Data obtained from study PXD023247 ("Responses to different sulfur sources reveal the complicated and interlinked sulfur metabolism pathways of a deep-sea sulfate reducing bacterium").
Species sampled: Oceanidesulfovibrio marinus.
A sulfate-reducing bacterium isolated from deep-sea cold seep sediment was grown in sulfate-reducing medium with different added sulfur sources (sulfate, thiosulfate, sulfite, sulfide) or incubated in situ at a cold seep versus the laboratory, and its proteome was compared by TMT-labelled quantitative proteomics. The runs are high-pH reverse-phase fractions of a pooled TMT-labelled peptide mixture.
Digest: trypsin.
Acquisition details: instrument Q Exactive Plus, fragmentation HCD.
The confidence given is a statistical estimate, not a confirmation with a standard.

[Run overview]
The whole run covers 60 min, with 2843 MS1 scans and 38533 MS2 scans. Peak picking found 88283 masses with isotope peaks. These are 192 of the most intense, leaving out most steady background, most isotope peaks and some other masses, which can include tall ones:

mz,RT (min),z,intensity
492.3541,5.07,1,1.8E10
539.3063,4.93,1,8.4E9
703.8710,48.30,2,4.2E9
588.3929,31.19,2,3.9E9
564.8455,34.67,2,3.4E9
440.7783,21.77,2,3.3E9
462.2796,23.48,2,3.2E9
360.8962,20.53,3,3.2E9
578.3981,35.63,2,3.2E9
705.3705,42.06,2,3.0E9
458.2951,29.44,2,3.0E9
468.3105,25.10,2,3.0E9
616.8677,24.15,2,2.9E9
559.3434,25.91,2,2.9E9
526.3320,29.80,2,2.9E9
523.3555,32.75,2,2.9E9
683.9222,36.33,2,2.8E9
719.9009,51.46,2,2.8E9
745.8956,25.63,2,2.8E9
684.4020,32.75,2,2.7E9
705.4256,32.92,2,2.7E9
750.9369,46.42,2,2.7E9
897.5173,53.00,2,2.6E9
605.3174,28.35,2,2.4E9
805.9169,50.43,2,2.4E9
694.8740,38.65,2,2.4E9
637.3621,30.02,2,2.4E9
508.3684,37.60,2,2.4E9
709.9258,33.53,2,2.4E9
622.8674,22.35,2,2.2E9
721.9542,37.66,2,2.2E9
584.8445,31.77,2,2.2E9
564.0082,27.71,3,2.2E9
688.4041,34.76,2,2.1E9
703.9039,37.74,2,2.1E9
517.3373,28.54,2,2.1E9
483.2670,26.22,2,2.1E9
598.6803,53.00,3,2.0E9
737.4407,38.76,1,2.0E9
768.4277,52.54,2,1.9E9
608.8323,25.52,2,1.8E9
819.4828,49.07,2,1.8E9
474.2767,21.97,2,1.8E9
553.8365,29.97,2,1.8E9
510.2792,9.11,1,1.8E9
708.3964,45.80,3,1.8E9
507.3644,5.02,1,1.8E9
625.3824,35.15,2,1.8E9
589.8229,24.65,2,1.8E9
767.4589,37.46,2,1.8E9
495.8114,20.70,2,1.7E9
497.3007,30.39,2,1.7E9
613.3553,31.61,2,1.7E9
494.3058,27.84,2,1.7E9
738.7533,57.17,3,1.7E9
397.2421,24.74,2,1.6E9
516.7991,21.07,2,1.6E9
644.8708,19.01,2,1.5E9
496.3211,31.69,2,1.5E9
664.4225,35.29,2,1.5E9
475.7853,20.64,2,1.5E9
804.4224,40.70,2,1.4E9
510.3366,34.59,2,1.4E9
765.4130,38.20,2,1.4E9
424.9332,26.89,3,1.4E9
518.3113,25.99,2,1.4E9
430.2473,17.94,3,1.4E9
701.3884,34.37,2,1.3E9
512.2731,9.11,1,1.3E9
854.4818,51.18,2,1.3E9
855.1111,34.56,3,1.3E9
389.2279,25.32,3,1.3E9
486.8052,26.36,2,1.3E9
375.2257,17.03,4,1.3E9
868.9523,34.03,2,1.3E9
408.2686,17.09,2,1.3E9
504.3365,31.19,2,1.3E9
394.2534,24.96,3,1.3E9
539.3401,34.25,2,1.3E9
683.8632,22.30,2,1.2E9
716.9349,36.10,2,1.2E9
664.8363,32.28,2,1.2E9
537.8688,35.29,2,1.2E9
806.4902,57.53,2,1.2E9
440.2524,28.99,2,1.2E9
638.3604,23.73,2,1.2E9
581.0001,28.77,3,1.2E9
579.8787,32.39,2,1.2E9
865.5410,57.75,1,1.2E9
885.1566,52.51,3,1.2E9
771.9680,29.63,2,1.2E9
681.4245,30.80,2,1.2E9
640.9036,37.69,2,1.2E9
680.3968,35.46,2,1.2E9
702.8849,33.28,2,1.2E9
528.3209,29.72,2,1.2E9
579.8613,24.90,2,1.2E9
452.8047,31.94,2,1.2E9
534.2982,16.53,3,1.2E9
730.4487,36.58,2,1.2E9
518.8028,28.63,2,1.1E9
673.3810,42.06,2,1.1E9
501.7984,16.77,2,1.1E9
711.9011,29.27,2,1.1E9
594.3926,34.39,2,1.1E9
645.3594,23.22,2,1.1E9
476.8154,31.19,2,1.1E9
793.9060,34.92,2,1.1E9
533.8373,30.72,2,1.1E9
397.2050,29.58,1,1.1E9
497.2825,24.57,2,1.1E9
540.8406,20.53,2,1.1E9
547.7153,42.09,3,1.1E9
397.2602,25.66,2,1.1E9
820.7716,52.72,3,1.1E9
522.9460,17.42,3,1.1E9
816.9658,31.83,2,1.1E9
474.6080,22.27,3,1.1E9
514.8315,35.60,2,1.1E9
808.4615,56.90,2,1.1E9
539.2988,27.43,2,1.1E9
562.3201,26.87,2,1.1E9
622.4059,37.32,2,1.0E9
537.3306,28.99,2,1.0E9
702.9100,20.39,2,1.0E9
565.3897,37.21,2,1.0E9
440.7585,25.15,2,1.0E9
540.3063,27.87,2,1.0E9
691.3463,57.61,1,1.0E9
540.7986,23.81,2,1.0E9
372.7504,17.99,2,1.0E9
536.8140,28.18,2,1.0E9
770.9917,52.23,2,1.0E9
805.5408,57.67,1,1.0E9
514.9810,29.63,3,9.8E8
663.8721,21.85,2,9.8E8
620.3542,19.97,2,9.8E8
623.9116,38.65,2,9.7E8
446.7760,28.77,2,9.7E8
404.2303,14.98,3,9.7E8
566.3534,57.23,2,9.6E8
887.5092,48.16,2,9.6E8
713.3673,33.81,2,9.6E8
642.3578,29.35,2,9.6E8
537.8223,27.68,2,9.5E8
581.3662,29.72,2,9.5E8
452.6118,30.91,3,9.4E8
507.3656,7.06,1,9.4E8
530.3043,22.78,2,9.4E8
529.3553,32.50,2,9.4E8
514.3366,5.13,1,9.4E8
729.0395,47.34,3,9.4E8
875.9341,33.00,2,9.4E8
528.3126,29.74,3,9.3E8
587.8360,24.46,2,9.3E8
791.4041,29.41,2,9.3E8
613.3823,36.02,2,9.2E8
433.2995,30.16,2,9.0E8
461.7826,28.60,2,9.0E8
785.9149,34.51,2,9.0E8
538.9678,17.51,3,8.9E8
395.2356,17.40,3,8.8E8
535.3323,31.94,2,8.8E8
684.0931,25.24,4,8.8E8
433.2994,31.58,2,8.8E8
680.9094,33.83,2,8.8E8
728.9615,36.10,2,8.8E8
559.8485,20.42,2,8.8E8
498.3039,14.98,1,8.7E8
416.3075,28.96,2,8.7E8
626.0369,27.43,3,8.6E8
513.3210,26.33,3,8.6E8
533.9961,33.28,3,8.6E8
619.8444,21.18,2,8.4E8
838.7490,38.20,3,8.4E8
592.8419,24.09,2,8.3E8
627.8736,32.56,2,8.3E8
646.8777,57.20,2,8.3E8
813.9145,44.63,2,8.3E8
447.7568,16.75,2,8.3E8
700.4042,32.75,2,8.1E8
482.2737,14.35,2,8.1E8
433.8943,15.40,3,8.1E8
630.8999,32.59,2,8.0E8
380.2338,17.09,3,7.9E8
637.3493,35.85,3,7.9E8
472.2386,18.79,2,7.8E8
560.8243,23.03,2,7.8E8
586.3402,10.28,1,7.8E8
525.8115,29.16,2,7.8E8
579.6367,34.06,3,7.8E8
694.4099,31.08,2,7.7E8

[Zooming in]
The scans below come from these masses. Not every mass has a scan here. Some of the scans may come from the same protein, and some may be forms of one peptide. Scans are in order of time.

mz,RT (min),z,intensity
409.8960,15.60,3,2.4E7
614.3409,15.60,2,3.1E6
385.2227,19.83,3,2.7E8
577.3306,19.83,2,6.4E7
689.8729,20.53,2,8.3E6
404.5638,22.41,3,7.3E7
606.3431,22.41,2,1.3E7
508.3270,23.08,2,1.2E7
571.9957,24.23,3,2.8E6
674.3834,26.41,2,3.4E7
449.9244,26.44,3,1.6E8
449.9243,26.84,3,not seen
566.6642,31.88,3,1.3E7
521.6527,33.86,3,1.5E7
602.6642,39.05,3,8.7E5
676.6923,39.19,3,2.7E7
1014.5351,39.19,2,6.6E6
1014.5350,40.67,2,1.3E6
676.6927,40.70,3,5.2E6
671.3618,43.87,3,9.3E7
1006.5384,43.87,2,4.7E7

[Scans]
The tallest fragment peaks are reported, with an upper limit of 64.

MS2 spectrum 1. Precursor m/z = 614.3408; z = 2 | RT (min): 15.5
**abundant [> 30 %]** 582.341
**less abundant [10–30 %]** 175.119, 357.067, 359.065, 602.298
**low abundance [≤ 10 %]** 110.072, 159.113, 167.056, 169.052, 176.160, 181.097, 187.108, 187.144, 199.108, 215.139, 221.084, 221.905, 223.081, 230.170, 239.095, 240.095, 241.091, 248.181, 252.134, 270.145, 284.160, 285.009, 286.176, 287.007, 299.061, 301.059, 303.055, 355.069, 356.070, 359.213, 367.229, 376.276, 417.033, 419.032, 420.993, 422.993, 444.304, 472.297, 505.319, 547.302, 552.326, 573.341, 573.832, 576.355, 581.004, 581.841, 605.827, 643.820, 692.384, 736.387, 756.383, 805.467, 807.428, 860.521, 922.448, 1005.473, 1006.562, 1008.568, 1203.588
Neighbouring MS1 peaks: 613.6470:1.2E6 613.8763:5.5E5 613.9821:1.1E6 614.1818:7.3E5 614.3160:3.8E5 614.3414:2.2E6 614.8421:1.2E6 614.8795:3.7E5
Marked peaks: y1 +R at 175.119, y6 at 756.383, b1 +(+229.16)-E at 359.213, b2 +I at 472.297, y6-CH4SO at 692.384, y7-CH4SO at 805.467, b6-H2O at 922.448, a2 at 444.304, p-CH4SO²⁺ at 582.341, p-NH3²⁺ at 605.827, imm. H at 110.072, intact tag at 230.170
First choice: (+229.16)-EIPHSM(+15.99)LR (90%)
Protein: Glucose-6-phosphate 1-dehydrogenase (zwf, A0A6P1ZBF2)

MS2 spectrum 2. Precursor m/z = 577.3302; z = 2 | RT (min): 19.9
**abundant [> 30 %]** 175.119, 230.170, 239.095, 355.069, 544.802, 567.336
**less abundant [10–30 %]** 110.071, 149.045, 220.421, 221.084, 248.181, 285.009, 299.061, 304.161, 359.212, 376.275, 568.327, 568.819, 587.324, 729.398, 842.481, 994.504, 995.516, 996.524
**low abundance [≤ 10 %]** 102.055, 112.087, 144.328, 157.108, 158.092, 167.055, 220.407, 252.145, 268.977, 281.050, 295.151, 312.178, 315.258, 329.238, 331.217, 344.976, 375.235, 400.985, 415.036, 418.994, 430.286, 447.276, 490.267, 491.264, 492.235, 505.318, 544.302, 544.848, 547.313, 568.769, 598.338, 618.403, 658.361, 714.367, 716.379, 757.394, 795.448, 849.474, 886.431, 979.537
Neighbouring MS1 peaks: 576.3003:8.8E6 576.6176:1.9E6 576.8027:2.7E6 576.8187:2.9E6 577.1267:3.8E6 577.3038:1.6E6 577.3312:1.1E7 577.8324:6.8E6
Marked peaks: y1 +R at 175.119, y2 +H at 312.178, y5 +AAL at 567.336, y7 +LD at 795.448, b1 +(+229.16)-E at 359.212, b3 +LD at 587.324, b4 +A at 658.361, b5 +A at 729.398, b6 +L at 842.481, b7 +H at 979.537, y1-H2O at 157.108, y1-NH3 at 158.092, y2-NH3 at 295.151, a1 at 331.217, p-H2O²⁺ at 568.327, p-NH3²⁺ at 568.819, imm. E at 102.055, imm. H at 110.071, imm. R-NH3 at 112.087, intact tag at 230.170
First choice: (+229.16)-ELDAALHR (99%)
Protein: Glucose-6-phosphate 1-dehydrogenase (zwf, A0A6P1ZBF2)

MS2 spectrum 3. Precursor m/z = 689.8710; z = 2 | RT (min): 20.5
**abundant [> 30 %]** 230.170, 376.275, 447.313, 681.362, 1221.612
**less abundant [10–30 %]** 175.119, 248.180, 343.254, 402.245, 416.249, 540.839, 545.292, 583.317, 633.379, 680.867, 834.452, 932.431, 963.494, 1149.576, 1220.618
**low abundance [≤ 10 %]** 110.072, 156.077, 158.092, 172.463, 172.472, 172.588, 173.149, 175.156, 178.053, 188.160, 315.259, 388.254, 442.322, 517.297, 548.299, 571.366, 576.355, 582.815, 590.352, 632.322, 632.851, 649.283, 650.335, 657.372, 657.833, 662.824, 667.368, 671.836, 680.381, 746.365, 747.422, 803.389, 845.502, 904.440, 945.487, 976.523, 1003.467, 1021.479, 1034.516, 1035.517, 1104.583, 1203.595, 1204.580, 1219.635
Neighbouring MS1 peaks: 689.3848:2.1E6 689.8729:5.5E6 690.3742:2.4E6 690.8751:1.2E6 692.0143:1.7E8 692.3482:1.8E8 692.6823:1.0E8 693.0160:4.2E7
Marked peaks: y1 +K(+229.16) at 376.275, y2 +A at 447.313, y3 +E at 576.355, y4 +G at 633.379, y5 +N at 747.422, y6 +S at 834.452, y7 +E at 963.494, b1 +(+229.16)-W at 416.249, b2 +E at 545.292, b3 +S at 632.322, b4 +N at 746.365, b5 +G at 803.389, b6 +E at 932.431, b7 +A at 1003.467, y7-H2O at 945.487, a1 at 388.254, a2 at 517.297, a6 at 904.440, p-H2O²⁺ at 680.867, p-NH3²⁺ at 681.362, intact tag at 230.170
First choice: (+229.16)-WESNGEAK(+229.16) (99%)
Protein: Uncharacterized protein (DQK91_11690, A0A6P1ZI58)

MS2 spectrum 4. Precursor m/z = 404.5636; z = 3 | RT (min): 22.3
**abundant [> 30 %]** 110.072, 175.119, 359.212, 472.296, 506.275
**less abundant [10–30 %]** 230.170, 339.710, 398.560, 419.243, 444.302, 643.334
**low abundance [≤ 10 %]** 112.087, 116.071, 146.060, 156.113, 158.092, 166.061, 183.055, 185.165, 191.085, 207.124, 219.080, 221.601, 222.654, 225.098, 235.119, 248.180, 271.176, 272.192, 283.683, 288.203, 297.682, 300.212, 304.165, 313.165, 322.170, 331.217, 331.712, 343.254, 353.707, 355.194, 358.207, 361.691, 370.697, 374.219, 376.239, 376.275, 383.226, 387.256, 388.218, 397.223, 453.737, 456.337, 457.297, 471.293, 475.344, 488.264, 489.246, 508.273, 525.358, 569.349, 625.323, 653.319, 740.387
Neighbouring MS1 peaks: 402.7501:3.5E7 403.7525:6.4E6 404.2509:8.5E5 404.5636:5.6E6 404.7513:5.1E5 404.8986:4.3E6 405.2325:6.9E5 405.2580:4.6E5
Against scan 1, the neutral mass is about 16.00 Da lighter. Shared peaks include that scan's b1, b2 and y1. Moved by the same mass: that scan's y6 to 740.387.
Marked peaks: y1 +R at 175.119, y2 +L at 288.203, y3 +M at 419.243, y4 +S at 506.275, y5 +H at 643.334, y5²⁺ at 322.170, y6 +P at 740.387, y6²⁺ at 370.697, b1 +(+229.16)-E at 359.212, b2 +I at 472.296, b3 +P at 569.349, b4²⁺ +H at 353.707, b5²⁺ +S at 397.223, y1-NH3 at 158.092, y2-NH3 at 271.176, y4-H2O at 488.264, y4-NH3 at 489.246, y5-H2O at 625.323, y5-H2O²⁺ at 313.165, y6-H2O²⁺ at 361.691, b5-H2O²⁺ at 388.218, b6-H2O²⁺ at 453.737, a1 at 331.217, a2 at 444.302, p-H2O³⁺ at 398.560, internal-SM-CO at 191.085, internal-PH-CO at 207.124, internal-SM at 219.080, internal-HS at 225.098, internal-PH at 235.119, imm. H at 110.072, imm. R-NH3 at 112.087, intact tag at 230.170
First choice: (+229.16)-EIPHSMLR (99%)
Protein: Glucose-6-phosphate 1-dehydrogenase (zwf, A0A6P1ZBF2)

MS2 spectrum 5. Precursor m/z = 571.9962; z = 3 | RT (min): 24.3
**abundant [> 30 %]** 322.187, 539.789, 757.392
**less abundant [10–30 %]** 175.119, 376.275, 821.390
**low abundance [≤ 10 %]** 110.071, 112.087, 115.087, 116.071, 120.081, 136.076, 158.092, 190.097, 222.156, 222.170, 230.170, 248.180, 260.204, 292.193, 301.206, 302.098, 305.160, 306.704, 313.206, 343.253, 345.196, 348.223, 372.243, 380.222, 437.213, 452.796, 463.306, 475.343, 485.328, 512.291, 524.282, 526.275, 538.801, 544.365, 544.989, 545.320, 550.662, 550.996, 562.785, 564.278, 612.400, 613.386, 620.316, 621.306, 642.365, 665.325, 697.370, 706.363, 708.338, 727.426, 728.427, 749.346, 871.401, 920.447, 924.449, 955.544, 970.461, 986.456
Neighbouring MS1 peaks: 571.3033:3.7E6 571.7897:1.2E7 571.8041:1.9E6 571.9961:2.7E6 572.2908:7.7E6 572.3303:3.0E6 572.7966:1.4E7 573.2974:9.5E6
Marked peaks: y1 +K(+229.16) at 376.275, y2 +V at 475.343, y3 +H at 612.400, y3²⁺ at 306.704, y4²⁺ +M(+15.99) at 380.222, b1 +(+229.16)-I at 343.253, b3 +AA at 485.328, b4 +Q at 613.386, b7 +IND at 955.544, b9²⁺ +M(+15.99)H at 620.316, y4-CH4SO²⁺ at 348.223, p-CH4SO³⁺ at 550.662, imm. H at 110.071, intact tag at 230.170, p-CH4SO³⁺ iso1 at 550.996
First choice: (+229.16)-IAAQINDM(+15.99)HVK(+229.16) (90%)
Protein: Cupin domain-containing protein (DQK91_14155, A0A6P1ZG01)

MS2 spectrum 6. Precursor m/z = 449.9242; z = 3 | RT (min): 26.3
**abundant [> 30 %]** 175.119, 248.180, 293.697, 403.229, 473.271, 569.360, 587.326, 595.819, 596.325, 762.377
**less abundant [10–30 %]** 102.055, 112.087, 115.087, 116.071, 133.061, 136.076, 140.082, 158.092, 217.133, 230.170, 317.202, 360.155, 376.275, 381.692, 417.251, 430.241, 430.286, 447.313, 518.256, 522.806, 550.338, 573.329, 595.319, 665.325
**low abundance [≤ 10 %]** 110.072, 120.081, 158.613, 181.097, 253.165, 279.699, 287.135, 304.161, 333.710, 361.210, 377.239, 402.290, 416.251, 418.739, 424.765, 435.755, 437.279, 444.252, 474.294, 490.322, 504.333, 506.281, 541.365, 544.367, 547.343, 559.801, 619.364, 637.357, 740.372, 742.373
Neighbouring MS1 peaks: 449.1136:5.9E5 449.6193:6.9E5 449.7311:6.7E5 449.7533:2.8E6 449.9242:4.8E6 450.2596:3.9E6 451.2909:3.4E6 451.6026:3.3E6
Marked peaks: y1 +R at 175.119, y2 +E at 304.161, y3 +V at 403.229, y4 +D at 518.256, y5 +F at 665.325, y6 +P at 762.377, y6²⁺ at 381.692, b1 +(+229.16)-S at 317.202, b2 +L at 430.286, b3²⁺ +R at 293.697, b6²⁺ +PFD at 473.271, b7²⁺ +V at 522.806, b8²⁺ +E at 587.326, y1-NH3 at 158.092, y2-NH3 at 287.135, b3-NH3 at 569.360, b4-NH3²⁺ at 333.710, a2 at 402.290, p-NH3³⁺ at 444.252, internal-PFD at 360.155, imm. E at 102.055, imm. R-NH3 at 112.087, imm. F at 120.081, intact tag at 230.170
First choice: (+229.16)-SLRPFDVER (99%)
Protein: Glucose-6-phosphate 1-dehydrogenase (zwf, A0A6P1ZBF2)

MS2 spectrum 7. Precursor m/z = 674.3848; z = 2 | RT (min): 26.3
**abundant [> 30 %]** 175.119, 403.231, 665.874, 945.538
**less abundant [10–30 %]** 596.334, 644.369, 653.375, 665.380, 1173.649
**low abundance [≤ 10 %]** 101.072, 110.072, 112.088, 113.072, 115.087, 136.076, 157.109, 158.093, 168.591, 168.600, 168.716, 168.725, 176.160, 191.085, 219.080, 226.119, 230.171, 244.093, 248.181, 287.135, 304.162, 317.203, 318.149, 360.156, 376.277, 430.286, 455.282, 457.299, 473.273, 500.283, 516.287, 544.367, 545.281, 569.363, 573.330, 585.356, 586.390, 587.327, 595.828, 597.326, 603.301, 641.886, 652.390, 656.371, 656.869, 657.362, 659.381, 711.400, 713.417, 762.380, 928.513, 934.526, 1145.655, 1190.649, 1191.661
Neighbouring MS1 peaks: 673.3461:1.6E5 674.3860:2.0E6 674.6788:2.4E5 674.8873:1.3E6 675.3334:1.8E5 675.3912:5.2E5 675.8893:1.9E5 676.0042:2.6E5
The same neutral mass as scan 6, in a different charge state and at about the same time. Recurring here: that scan's b1, b2, b6²⁺, b8²⁺, y1, y2, y3 and y6.
Marked peaks: y1 +R at 175.119, y2 +E at 304.162, y3 +V at 403.231, y6 +PFD at 762.380, y8²⁺ +LR at 516.287, b1 +(+229.16)-S at 317.203, b2 +L at 430.286, b3 +R at 586.390, b6 +PFD at 945.538, b6²⁺ at 473.273, b8 +VE at 1173.649, b8²⁺ at 587.327, y1-H2O at 157.109, y1-NH3 at 158.093, y2-NH3 at 287.135, b3-NH3 at 569.363, b6-NH3 at 928.513, a8 at 1145.655, p-H2O²⁺ at 665.380, p-NH3²⁺ at 665.874, internal-PFD at 360.156, imm. R-NH3 at 112.088, intact tag at 230.171
First choice: (+229.16)-SLRPFDVER (99%)
Protein: Glucose-6-phosphate 1-dehydrogenase (zwf, A0A6P1ZBF2)
Probable second peptide in the scan: (+229.16)-GAVQQYQDIMNNQQR (3+), giving b3 at 457.299, y4 at 545.281, b4 at 585.356, b5 at 713.417

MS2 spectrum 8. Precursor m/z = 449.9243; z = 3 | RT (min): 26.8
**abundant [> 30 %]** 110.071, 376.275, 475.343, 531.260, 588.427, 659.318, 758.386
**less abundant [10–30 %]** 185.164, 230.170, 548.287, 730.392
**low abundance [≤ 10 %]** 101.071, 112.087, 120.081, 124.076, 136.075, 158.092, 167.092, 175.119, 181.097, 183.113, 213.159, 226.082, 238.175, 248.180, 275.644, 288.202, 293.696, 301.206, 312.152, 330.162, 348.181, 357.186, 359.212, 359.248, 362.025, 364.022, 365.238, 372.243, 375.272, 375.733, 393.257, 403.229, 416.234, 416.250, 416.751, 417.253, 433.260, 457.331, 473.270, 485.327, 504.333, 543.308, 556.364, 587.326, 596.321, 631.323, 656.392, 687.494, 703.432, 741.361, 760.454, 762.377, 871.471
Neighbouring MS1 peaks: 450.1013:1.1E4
The same precursor as scan 6. Recurring here: that scan's b3²⁺, b6²⁺, b8²⁺, y1, y3 and y6.
Marked peaks: y1 +R at 175.119, y3 +VE at 403.229, y6 +PFD at 762.377, b3²⁺ +(+229.16)-SLR at 293.696, b6²⁺ +PFD at 473.270, b8²⁺ +VE at 587.326, y1-NH3 at 158.092, imm. R-NH3 at 112.087, imm. F at 120.081, intact tag at 230.170
First choice: (+229.16)-SLRPFDVER (80%)
Protein: Glucose-6-phosphate 1-dehydrogenase (zwf, A0A6P1ZBF2), if the peptide is right

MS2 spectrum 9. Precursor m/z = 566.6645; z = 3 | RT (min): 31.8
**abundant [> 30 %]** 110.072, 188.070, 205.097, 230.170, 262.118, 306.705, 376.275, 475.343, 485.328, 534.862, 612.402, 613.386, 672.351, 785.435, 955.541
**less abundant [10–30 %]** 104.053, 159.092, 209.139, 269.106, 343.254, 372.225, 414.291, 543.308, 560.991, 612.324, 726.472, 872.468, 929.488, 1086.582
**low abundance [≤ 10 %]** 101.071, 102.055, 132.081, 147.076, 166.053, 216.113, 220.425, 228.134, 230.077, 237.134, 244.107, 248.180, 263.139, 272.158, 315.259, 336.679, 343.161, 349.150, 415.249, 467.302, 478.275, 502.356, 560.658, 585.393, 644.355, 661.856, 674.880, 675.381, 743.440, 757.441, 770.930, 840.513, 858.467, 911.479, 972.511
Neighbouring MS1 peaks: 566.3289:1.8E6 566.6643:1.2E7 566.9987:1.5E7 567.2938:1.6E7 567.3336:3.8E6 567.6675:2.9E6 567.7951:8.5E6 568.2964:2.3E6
Against scan 5, this peptide measures about 16.00 Da lighter. The peaks in common include that scan's b1, b3, b4, b7, y1, y2, y3 and y3²⁺. Moved by the same mass, divided by the ion's charge: scan 5's b9²⁺ to 612.324, y4²⁺ to 372.225.
Marked peaks: y1 +K(+229.16) at 376.275, y2 +V at 475.343, y3 +H at 612.402, y3²⁺ at 306.705, y4 +M at 743.440, y4²⁺ at 372.225, y5 +D at 858.467, y6 +N at 972.511, b1 +(+229.16)-I at 343.254, b2 +A at 414.291, b3 +A at 485.328, b4 +Q at 613.386, b5 +I at 726.472, b6 +N at 840.513, b7 +D at 955.541, b8 +M at 1086.582, b9²⁺ +H at 612.324, b10²⁺ +V at 661.856, a1 at 315.259, a4 at 585.393, p-H2O³⁺ at 560.658, p-NH3³⁺ at 560.991, internal-HV-CO at 209.139, internal-IN at 228.134, internal-ND at 230.077, internal-HV at 237.134, internal-MH at 269.106, internal-IND at 343.161, imm. Q at 101.071, imm. M at 104.053, imm. H at 110.072, intact tag at 230.170
First choice: (+229.16)-IAAQINDMHVK(+229.16) (99%)
Protein: Cupin domain-containing protein (DQK91_14155, A0A6P1ZG01)

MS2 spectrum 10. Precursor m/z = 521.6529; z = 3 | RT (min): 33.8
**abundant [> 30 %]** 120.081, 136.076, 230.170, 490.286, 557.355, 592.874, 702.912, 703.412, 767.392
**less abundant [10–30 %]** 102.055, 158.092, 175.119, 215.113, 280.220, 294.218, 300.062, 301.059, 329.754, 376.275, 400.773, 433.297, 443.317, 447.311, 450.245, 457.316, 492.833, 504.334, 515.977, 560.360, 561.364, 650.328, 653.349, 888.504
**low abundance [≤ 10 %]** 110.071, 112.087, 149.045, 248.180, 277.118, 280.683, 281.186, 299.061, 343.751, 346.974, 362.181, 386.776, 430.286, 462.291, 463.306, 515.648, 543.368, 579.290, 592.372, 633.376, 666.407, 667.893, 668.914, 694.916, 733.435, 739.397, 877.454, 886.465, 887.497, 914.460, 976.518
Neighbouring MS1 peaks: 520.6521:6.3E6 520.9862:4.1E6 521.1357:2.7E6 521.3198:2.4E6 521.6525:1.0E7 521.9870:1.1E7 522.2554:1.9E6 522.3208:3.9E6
Marked peaks: y1 +R at 175.119, y4 +AFG at 450.245, y5 +E at 579.290, y6 +A at 650.328, y8 +NL at 877.454, y9 +V at 976.518, b1²⁺ +(+229.16)-K(+229.16) at 294.218, b2²⁺ +V at 343.751, b3²⁺ +N at 400.773, b4²⁺ +L at 457.316, b5²⁺ +A at 492.833, b6²⁺ +E at 557.355, b7²⁺ +A at 592.874, b8²⁺ +F at 666.407, b9²⁺ +G at 694.916, y1-NH3 at 158.092, y2-NH3 at 215.113, y3-NH3 at 362.181, p-H2O³⁺ at 515.648, p-NH3³⁺ at 515.977, imm. E at 102.055, imm. R-NH3 at 112.087, imm. F at 120.081, intact tag at 230.170
First choice: (+229.16)-K(+229.16)VNLAEAFGR (99%)
Protein: Cupin domain-containing protein (DQK91_14155, A0A6P1ZG01)

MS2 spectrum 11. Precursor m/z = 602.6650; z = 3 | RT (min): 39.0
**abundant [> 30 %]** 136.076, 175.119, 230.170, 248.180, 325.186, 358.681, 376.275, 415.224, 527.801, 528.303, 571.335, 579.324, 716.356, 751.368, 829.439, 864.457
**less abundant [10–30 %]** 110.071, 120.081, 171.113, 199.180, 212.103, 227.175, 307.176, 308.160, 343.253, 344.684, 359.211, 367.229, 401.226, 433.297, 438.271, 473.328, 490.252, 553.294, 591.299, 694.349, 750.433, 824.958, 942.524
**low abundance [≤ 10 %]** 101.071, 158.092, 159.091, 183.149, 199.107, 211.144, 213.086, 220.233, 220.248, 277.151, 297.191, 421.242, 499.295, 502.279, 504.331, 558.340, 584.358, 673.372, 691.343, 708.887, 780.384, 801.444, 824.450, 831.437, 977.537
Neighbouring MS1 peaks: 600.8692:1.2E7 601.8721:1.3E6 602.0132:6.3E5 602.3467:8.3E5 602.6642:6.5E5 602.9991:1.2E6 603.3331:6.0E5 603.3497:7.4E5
Marked peaks: y1 +R at 175.119, y5 at 579.324, y6 +D at 694.349, y7 +G at 751.368, y8 +L at 864.457, y9 +I at 977.537, b1 +(+229.16)-H at 367.229, b3 +GE at 553.294, b3²⁺ at 277.151, b4 +Y at 716.356, b4²⁺ at 358.681, b5 +L at 829.439, b5²⁺ at 415.224, b6 +I at 942.524, b7²⁺ +L at 528.303, y1-NH3 at 158.092, a5 at 801.444, internal-LG at 171.113, internal-LI-CO at 199.180, internal-LI at 227.175, imm. H at 110.071, imm. Y at 136.076, intact tag at 230.170
First choice: (+229.16)-HGEYLILGDGAYLR (99%)
Protein: Uncharacterized protein (DQK91_11690, A0A6P1ZI58)

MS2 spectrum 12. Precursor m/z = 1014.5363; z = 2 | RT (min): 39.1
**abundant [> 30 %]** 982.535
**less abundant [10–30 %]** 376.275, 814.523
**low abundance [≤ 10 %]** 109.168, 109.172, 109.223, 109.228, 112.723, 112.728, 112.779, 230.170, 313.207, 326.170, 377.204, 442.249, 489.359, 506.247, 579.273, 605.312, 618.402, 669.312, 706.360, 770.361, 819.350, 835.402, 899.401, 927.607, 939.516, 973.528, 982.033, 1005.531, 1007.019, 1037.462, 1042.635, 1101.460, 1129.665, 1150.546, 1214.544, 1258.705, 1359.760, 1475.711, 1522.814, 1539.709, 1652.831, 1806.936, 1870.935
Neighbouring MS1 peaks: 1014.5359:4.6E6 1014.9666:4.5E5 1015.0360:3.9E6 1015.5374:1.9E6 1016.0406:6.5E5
Marked peaks: y1 +K(+229.16) at 376.275, y2 +I at 489.359, y3 +E at 618.402, y5 +PV at 814.523, y6 +I at 927.607, y7 +D at 1042.635, y8 +S at 1129.665, y9 +E at 1258.705, y10 +T at 1359.760, y11 +Y at 1522.814, b1 +(+229.16)-M(+15.99) at 377.204, b2 +E at 506.247, b3 +Y at 669.312, b4 +T at 770.361, b5 +E at 899.401, b7 +SD at 1101.460, b8 +I at 1214.544, b11 +PVE at 1539.709, b2-CH4SO at 442.249, b3-CH4SO at 605.312, b4-CH4SO at 706.360, b5-CH4SO at 835.402, b7-CH4SO at 1037.462, b8-CH4SO at 1150.546, b11-CH4SO at 1475.711, p-CH4SO²⁺ at 982.535, p-H2O²⁺ at 1005.531, internal-DIP at 326.170, intact tag at 230.170
First choice: (+229.16)-M(+15.99)EYTESDIPVEIK(+229.16) (99%)
Protein: Uncharacterized protein (DQK91_11690, A0A6P1ZI58)

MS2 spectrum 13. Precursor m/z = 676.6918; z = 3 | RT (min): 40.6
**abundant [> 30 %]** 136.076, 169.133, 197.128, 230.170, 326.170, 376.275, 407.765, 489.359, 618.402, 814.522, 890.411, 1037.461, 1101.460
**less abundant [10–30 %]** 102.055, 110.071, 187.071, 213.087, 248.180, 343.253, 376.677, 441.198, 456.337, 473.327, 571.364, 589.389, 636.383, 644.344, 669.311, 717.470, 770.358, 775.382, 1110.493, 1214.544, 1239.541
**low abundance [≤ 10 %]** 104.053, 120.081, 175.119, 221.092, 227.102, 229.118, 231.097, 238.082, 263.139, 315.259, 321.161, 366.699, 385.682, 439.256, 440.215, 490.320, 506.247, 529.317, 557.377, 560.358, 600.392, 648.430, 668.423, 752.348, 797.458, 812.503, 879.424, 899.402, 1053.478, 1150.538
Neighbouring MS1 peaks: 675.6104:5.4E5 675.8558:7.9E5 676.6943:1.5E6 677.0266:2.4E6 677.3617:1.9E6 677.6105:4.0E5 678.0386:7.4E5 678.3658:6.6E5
Same neutral mass as scan 12, at another charge. Shared peaks include scan 12's b4, b5, b7, b8, y1, y2, y3 and y5.
Marked peaks: y1 +K(+229.16) at 376.275, y2 +I at 489.359, y3 +E at 618.402, y4 +V at 717.470, y5 +P at 814.522, y5²⁺ at 407.765, b2 +(+229.16)-M(+15.99)E at 506.247, b3 +Y at 669.311, b4 +T at 770.358, b5 +E at 899.402, b7 +SD at 1101.460, b8 +I at 1214.544, y3-H2O at 600.392, b4-H2O at 752.348, b7-CH4SO at 1037.461, b8-CH4SO at 1150.538, internal-PV-CO at 169.133, internal-PV at 197.128, internal-TE-H2O at 213.087, internal-DI at 229.118, internal-TE at 231.097, internal-DIP at 326.170, internal-IPVE at 439.256, imm. E at 102.055, imm. M at 104.053, imm. Y at 136.076, intact tag at 230.170
First choice: (+229.16)-M(+15.99)EYTESDIPVEIK(+229.16) (99%)
Protein: Uncharacterized protein (DQK91_11690, A0A6P1ZI58)

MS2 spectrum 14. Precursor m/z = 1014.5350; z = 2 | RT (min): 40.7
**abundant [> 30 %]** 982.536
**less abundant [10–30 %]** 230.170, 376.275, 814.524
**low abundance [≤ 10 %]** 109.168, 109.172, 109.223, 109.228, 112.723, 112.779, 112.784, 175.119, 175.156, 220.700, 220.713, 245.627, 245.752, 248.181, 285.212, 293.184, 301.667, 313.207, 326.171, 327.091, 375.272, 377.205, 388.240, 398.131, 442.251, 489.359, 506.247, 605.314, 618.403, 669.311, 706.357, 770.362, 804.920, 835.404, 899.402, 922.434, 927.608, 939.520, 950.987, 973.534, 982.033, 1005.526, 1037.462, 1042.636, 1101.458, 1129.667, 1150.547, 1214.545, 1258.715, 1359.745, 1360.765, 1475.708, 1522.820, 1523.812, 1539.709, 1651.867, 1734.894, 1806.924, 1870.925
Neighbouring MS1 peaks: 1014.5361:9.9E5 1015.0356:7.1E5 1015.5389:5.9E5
Same neutral mass as scan 13, in a different charge state and at about the same time. Recurring here: that scan's b4, b5, b7, b8, y1, y2, y3 and y5.
Marked peaks: y1 +K(+229.16) at 376.275, y2 +I at 489.359, y3 +E at 618.403, y5 +PV at 814.524, y6 +I at 927.608, y7 +D at 1042.636, y8 +S at 1129.667, y9 +E at 1258.715, y10 +T at 1359.745, y11 +Y at 1522.820, y12 +E at 1651.867, b1 +(+229.16)-M(+15.99) at 377.205, b2 +E at 506.247, b3 +Y at 669.311, b4 +T at 770.362, b5 +E at 899.402, b7 +SD at 1101.458, b8 +I at 1214.545, b11 +PVE at 1539.709, b2-CH4SO at 442.251, b3-CH4SO at 605.314, b4-CH4SO at 706.357, b5-CH4SO at 835.404, b6-CH4SO at 922.434, b7-CH4SO at 1037.462, b8-CH4SO at 1150.547, b11-CH4SO at 1475.708, p-CH4SO²⁺ at 982.536, p-H2O²⁺ at 1005.526, internal-DIP at 326.171, intact tag at 230.170, y11 iso1 at 1523.812
First choice: (+229.16)-M(+15.99)EYTESDIPVEIK(+229.16) (99%)
Protein: Uncharacterized protein (DQK91_11690, A0A6P1ZI58)

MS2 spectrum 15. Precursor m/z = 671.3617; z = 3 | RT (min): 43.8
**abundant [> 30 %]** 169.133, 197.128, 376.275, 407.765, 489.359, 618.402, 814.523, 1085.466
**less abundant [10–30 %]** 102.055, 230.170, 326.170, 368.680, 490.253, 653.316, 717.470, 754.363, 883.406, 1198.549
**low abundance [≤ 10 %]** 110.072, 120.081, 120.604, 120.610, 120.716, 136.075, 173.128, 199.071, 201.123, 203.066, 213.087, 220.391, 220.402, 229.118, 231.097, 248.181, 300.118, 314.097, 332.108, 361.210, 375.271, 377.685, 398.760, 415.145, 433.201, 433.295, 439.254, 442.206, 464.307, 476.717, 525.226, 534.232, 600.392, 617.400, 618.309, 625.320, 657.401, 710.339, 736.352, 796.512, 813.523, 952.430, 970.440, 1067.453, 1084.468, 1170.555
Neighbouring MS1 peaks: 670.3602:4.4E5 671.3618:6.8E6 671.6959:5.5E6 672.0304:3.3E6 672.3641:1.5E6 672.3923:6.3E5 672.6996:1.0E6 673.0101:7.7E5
Compared with scan 13, the neutral mass is about 15.99 Da lighter. Recurring here: scan 13's y1, y2, y3, y4, y5 and y5²⁺. Moved by the same mass: scan 13's b2 to 490.253, b3 to 653.316, b4 to 754.363, b5 to 883.406, b7 to 1085.466.
Marked peaks: y1 +K(+229.16) at 376.275, y2 +I at 489.359, y3 +E at 618.402, y4 +V at 717.470, y5 +P at 814.523, y5²⁺ at 407.765, y6²⁺ +I at 464.307, b1 +(+229.16)-M at 361.210, b2 +E at 490.253, b3 +Y at 653.316, b4 +T at 754.363, b5 +E at 883.406, b6 +S at 970.440, b7 +D at 1085.466, b8 +I at 1198.549, y3-H2O at 600.392, y5-H2O at 796.512, y5-H2O²⁺ at 398.760, b4-H2O at 736.352, b6-H2O at 952.430, b7-H2O at 1067.453, a3 at 625.320, a8 at 1170.555, internal-PV-CO at 169.133, internal-PV at 197.128, internal-DI-CO at 201.123, internal-SD at 203.066, internal-TE-H2O at 213.087, internal-DI at 229.118, internal-TE at 231.097, internal-ESD-H2O at 314.097, internal-DIP at 326.170, internal-ESD at 332.108, internal-IPVE at 439.254, imm. E at 102.055, imm. Y at 136.075, intact tag at 230.170
First choice: (+229.16)-MEYTESDIPVEIK(+229.16) (99%)
Protein: Uncharacterized protein (DQK91_11690, A0A6P1ZI58)

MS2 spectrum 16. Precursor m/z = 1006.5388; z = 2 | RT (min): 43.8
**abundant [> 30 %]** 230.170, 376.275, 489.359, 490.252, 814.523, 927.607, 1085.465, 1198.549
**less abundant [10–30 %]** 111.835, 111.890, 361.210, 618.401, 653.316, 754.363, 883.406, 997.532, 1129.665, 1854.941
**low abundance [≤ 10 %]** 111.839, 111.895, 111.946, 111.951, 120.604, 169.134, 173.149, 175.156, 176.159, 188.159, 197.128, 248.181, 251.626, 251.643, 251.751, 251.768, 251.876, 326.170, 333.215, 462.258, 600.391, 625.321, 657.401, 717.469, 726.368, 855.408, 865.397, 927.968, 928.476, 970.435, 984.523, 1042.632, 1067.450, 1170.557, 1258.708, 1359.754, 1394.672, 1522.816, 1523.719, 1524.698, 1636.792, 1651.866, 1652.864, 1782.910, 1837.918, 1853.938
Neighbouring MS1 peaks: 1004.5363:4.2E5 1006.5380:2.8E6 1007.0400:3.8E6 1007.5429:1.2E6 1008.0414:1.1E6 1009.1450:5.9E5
Same neutral mass as scan 15, at another charge and at about the same time. Recurring here: that scan's b6, b7, b8, y1, y2, y3, y4 and y5.
Marked peaks: y1 +K(+229.16) at 376.275, y2 +I at 489.359, y3 +E at 618.401, y4 +V at 717.469, y5 +P at 814.523, y6 +I at 927.607, y7 +D at 1042.632, y8 +S at 1129.665, y9 +E at 1258.708, y10 +T at 1359.754, y11 +Y at 1522.816, y12 +E at 1651.866, b1 +(+229.16)-M at 361.210, b2 +E at 490.252, b3 +Y at 653.316, b4 +T at 754.363, b5 +E at 883.406, b6 +S at 970.435, b7 +D at 1085.465, b8 +I at 1198.549, b10 +PV at 1394.672, b11 +E at 1523.719, b12 +I at 1636.792, y3-H2O at 600.391, b5-H2O at 865.397, b7-H2O at 1067.450, a1 at 333.215, a2 at 462.258, a3 at 625.321, a4 at 726.368, a5 at 855.408, a8 at 1170.557, p-H2O²⁺ at 997.532, internal-PV-CO at 169.134, internal-PV at 197.128, internal-DIP at 326.170, intact tag at 230.170, y12 iso1 at 1652.864
First choice: (+229.16)-MEYTESDIPVEIK(+229.16) (99%)
Protein: Uncharacterized protein (DQK91_11690, A0A6P1ZI58)

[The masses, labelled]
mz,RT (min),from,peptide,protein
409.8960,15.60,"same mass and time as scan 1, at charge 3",(+229.16)-EIPHSM(+15.99)LR,zwf
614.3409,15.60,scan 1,(+229.16)-EIPHSM(+15.99)LR,zwf
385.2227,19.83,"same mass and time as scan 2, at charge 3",(+229.16)-ELDAALHR,zwf
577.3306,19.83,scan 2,(+229.16)-ELDAALHR,zwf
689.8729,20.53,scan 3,(+229.16)-WESNGEAK(+229.16),Uncharacterized protein (A0A6P1ZI58)
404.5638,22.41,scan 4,(+229.16)-EIPHSMLR,zwf
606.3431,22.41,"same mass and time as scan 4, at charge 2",(+229.16)-EIPHSMLR,zwf
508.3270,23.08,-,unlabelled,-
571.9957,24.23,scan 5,(+229.16)-IAAQINDM(+15.99)HVK(+229.16),Cupin domain-containing protein (A0A6P1ZG01)
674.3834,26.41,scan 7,(+229.16)-SLRPFDVER,zwf
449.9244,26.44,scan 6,(+229.16)-SLRPFDVER,zwf
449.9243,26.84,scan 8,(+229.16)-SLRPFDVER (uncertain),"zwf, if the peptide is right"
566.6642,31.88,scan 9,(+229.16)-IAAQINDMHVK(+229.16),Cupin domain-containing protein (A0A6P1ZG01)
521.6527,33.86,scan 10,(+229.16)-K(+229.16)VNLAEAFGR,Cupin domain-containing protein (A0A6P1ZG01)
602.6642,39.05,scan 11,(+229.16)-HGEYLILGDGAYLR,Uncharacterized protein (A0A6P1ZI58)
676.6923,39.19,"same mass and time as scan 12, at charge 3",(+229.16)-M(+15.99)EYTESDIPVEIK(+229.16),Uncharacterized protein (A0A6P1ZI58)
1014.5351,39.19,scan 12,(+229.16)-M(+15.99)EYTESDIPVEIK(+229.16),Uncharacterized protein (A0A6P1ZI58)
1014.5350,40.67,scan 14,(+229.16)-M(+15.99)EYTESDIPVEIK(+229.16),Uncharacterized protein (A0A6P1ZI58)
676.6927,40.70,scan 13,(+229.16)-M(+15.99)EYTESDIPVEIK(+229.16),Uncharacterized protein (A0A6P1ZI58)
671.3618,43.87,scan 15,(+229.16)-MEYTESDIPVEIK(+229.16),Uncharacterized protein (A0A6P1ZI58)
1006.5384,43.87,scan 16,(+229.16)-MEYTESDIPVEIK(+229.16),Uncharacterized protein (A0A6P1ZI58)

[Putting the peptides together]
- Scans 1, 2, 4, 6 and 7: 3 peptides of Glucose-6-phosphate 1-dehydrogenase (zwf, A0A6P1ZBF2). These scans cover residues 192-199, 304-312 and 388-395 of its 527 residues. Scan 8 may belong here too.
- Scans 3, 11, 12, 13, 14, 15 and 16: 3 peptides of Uncharacterized protein (DQK91_11690, A0A6P1ZI58). These scans cover residues 17-51 of its 95 residues.
- Scans 5, 9 and 10: 2 peptides of Cupin domain-containing protein (DQK91_14155, A0A6P1ZG01). These scans cover residues 3-12 and 21-31 of its 118 residues.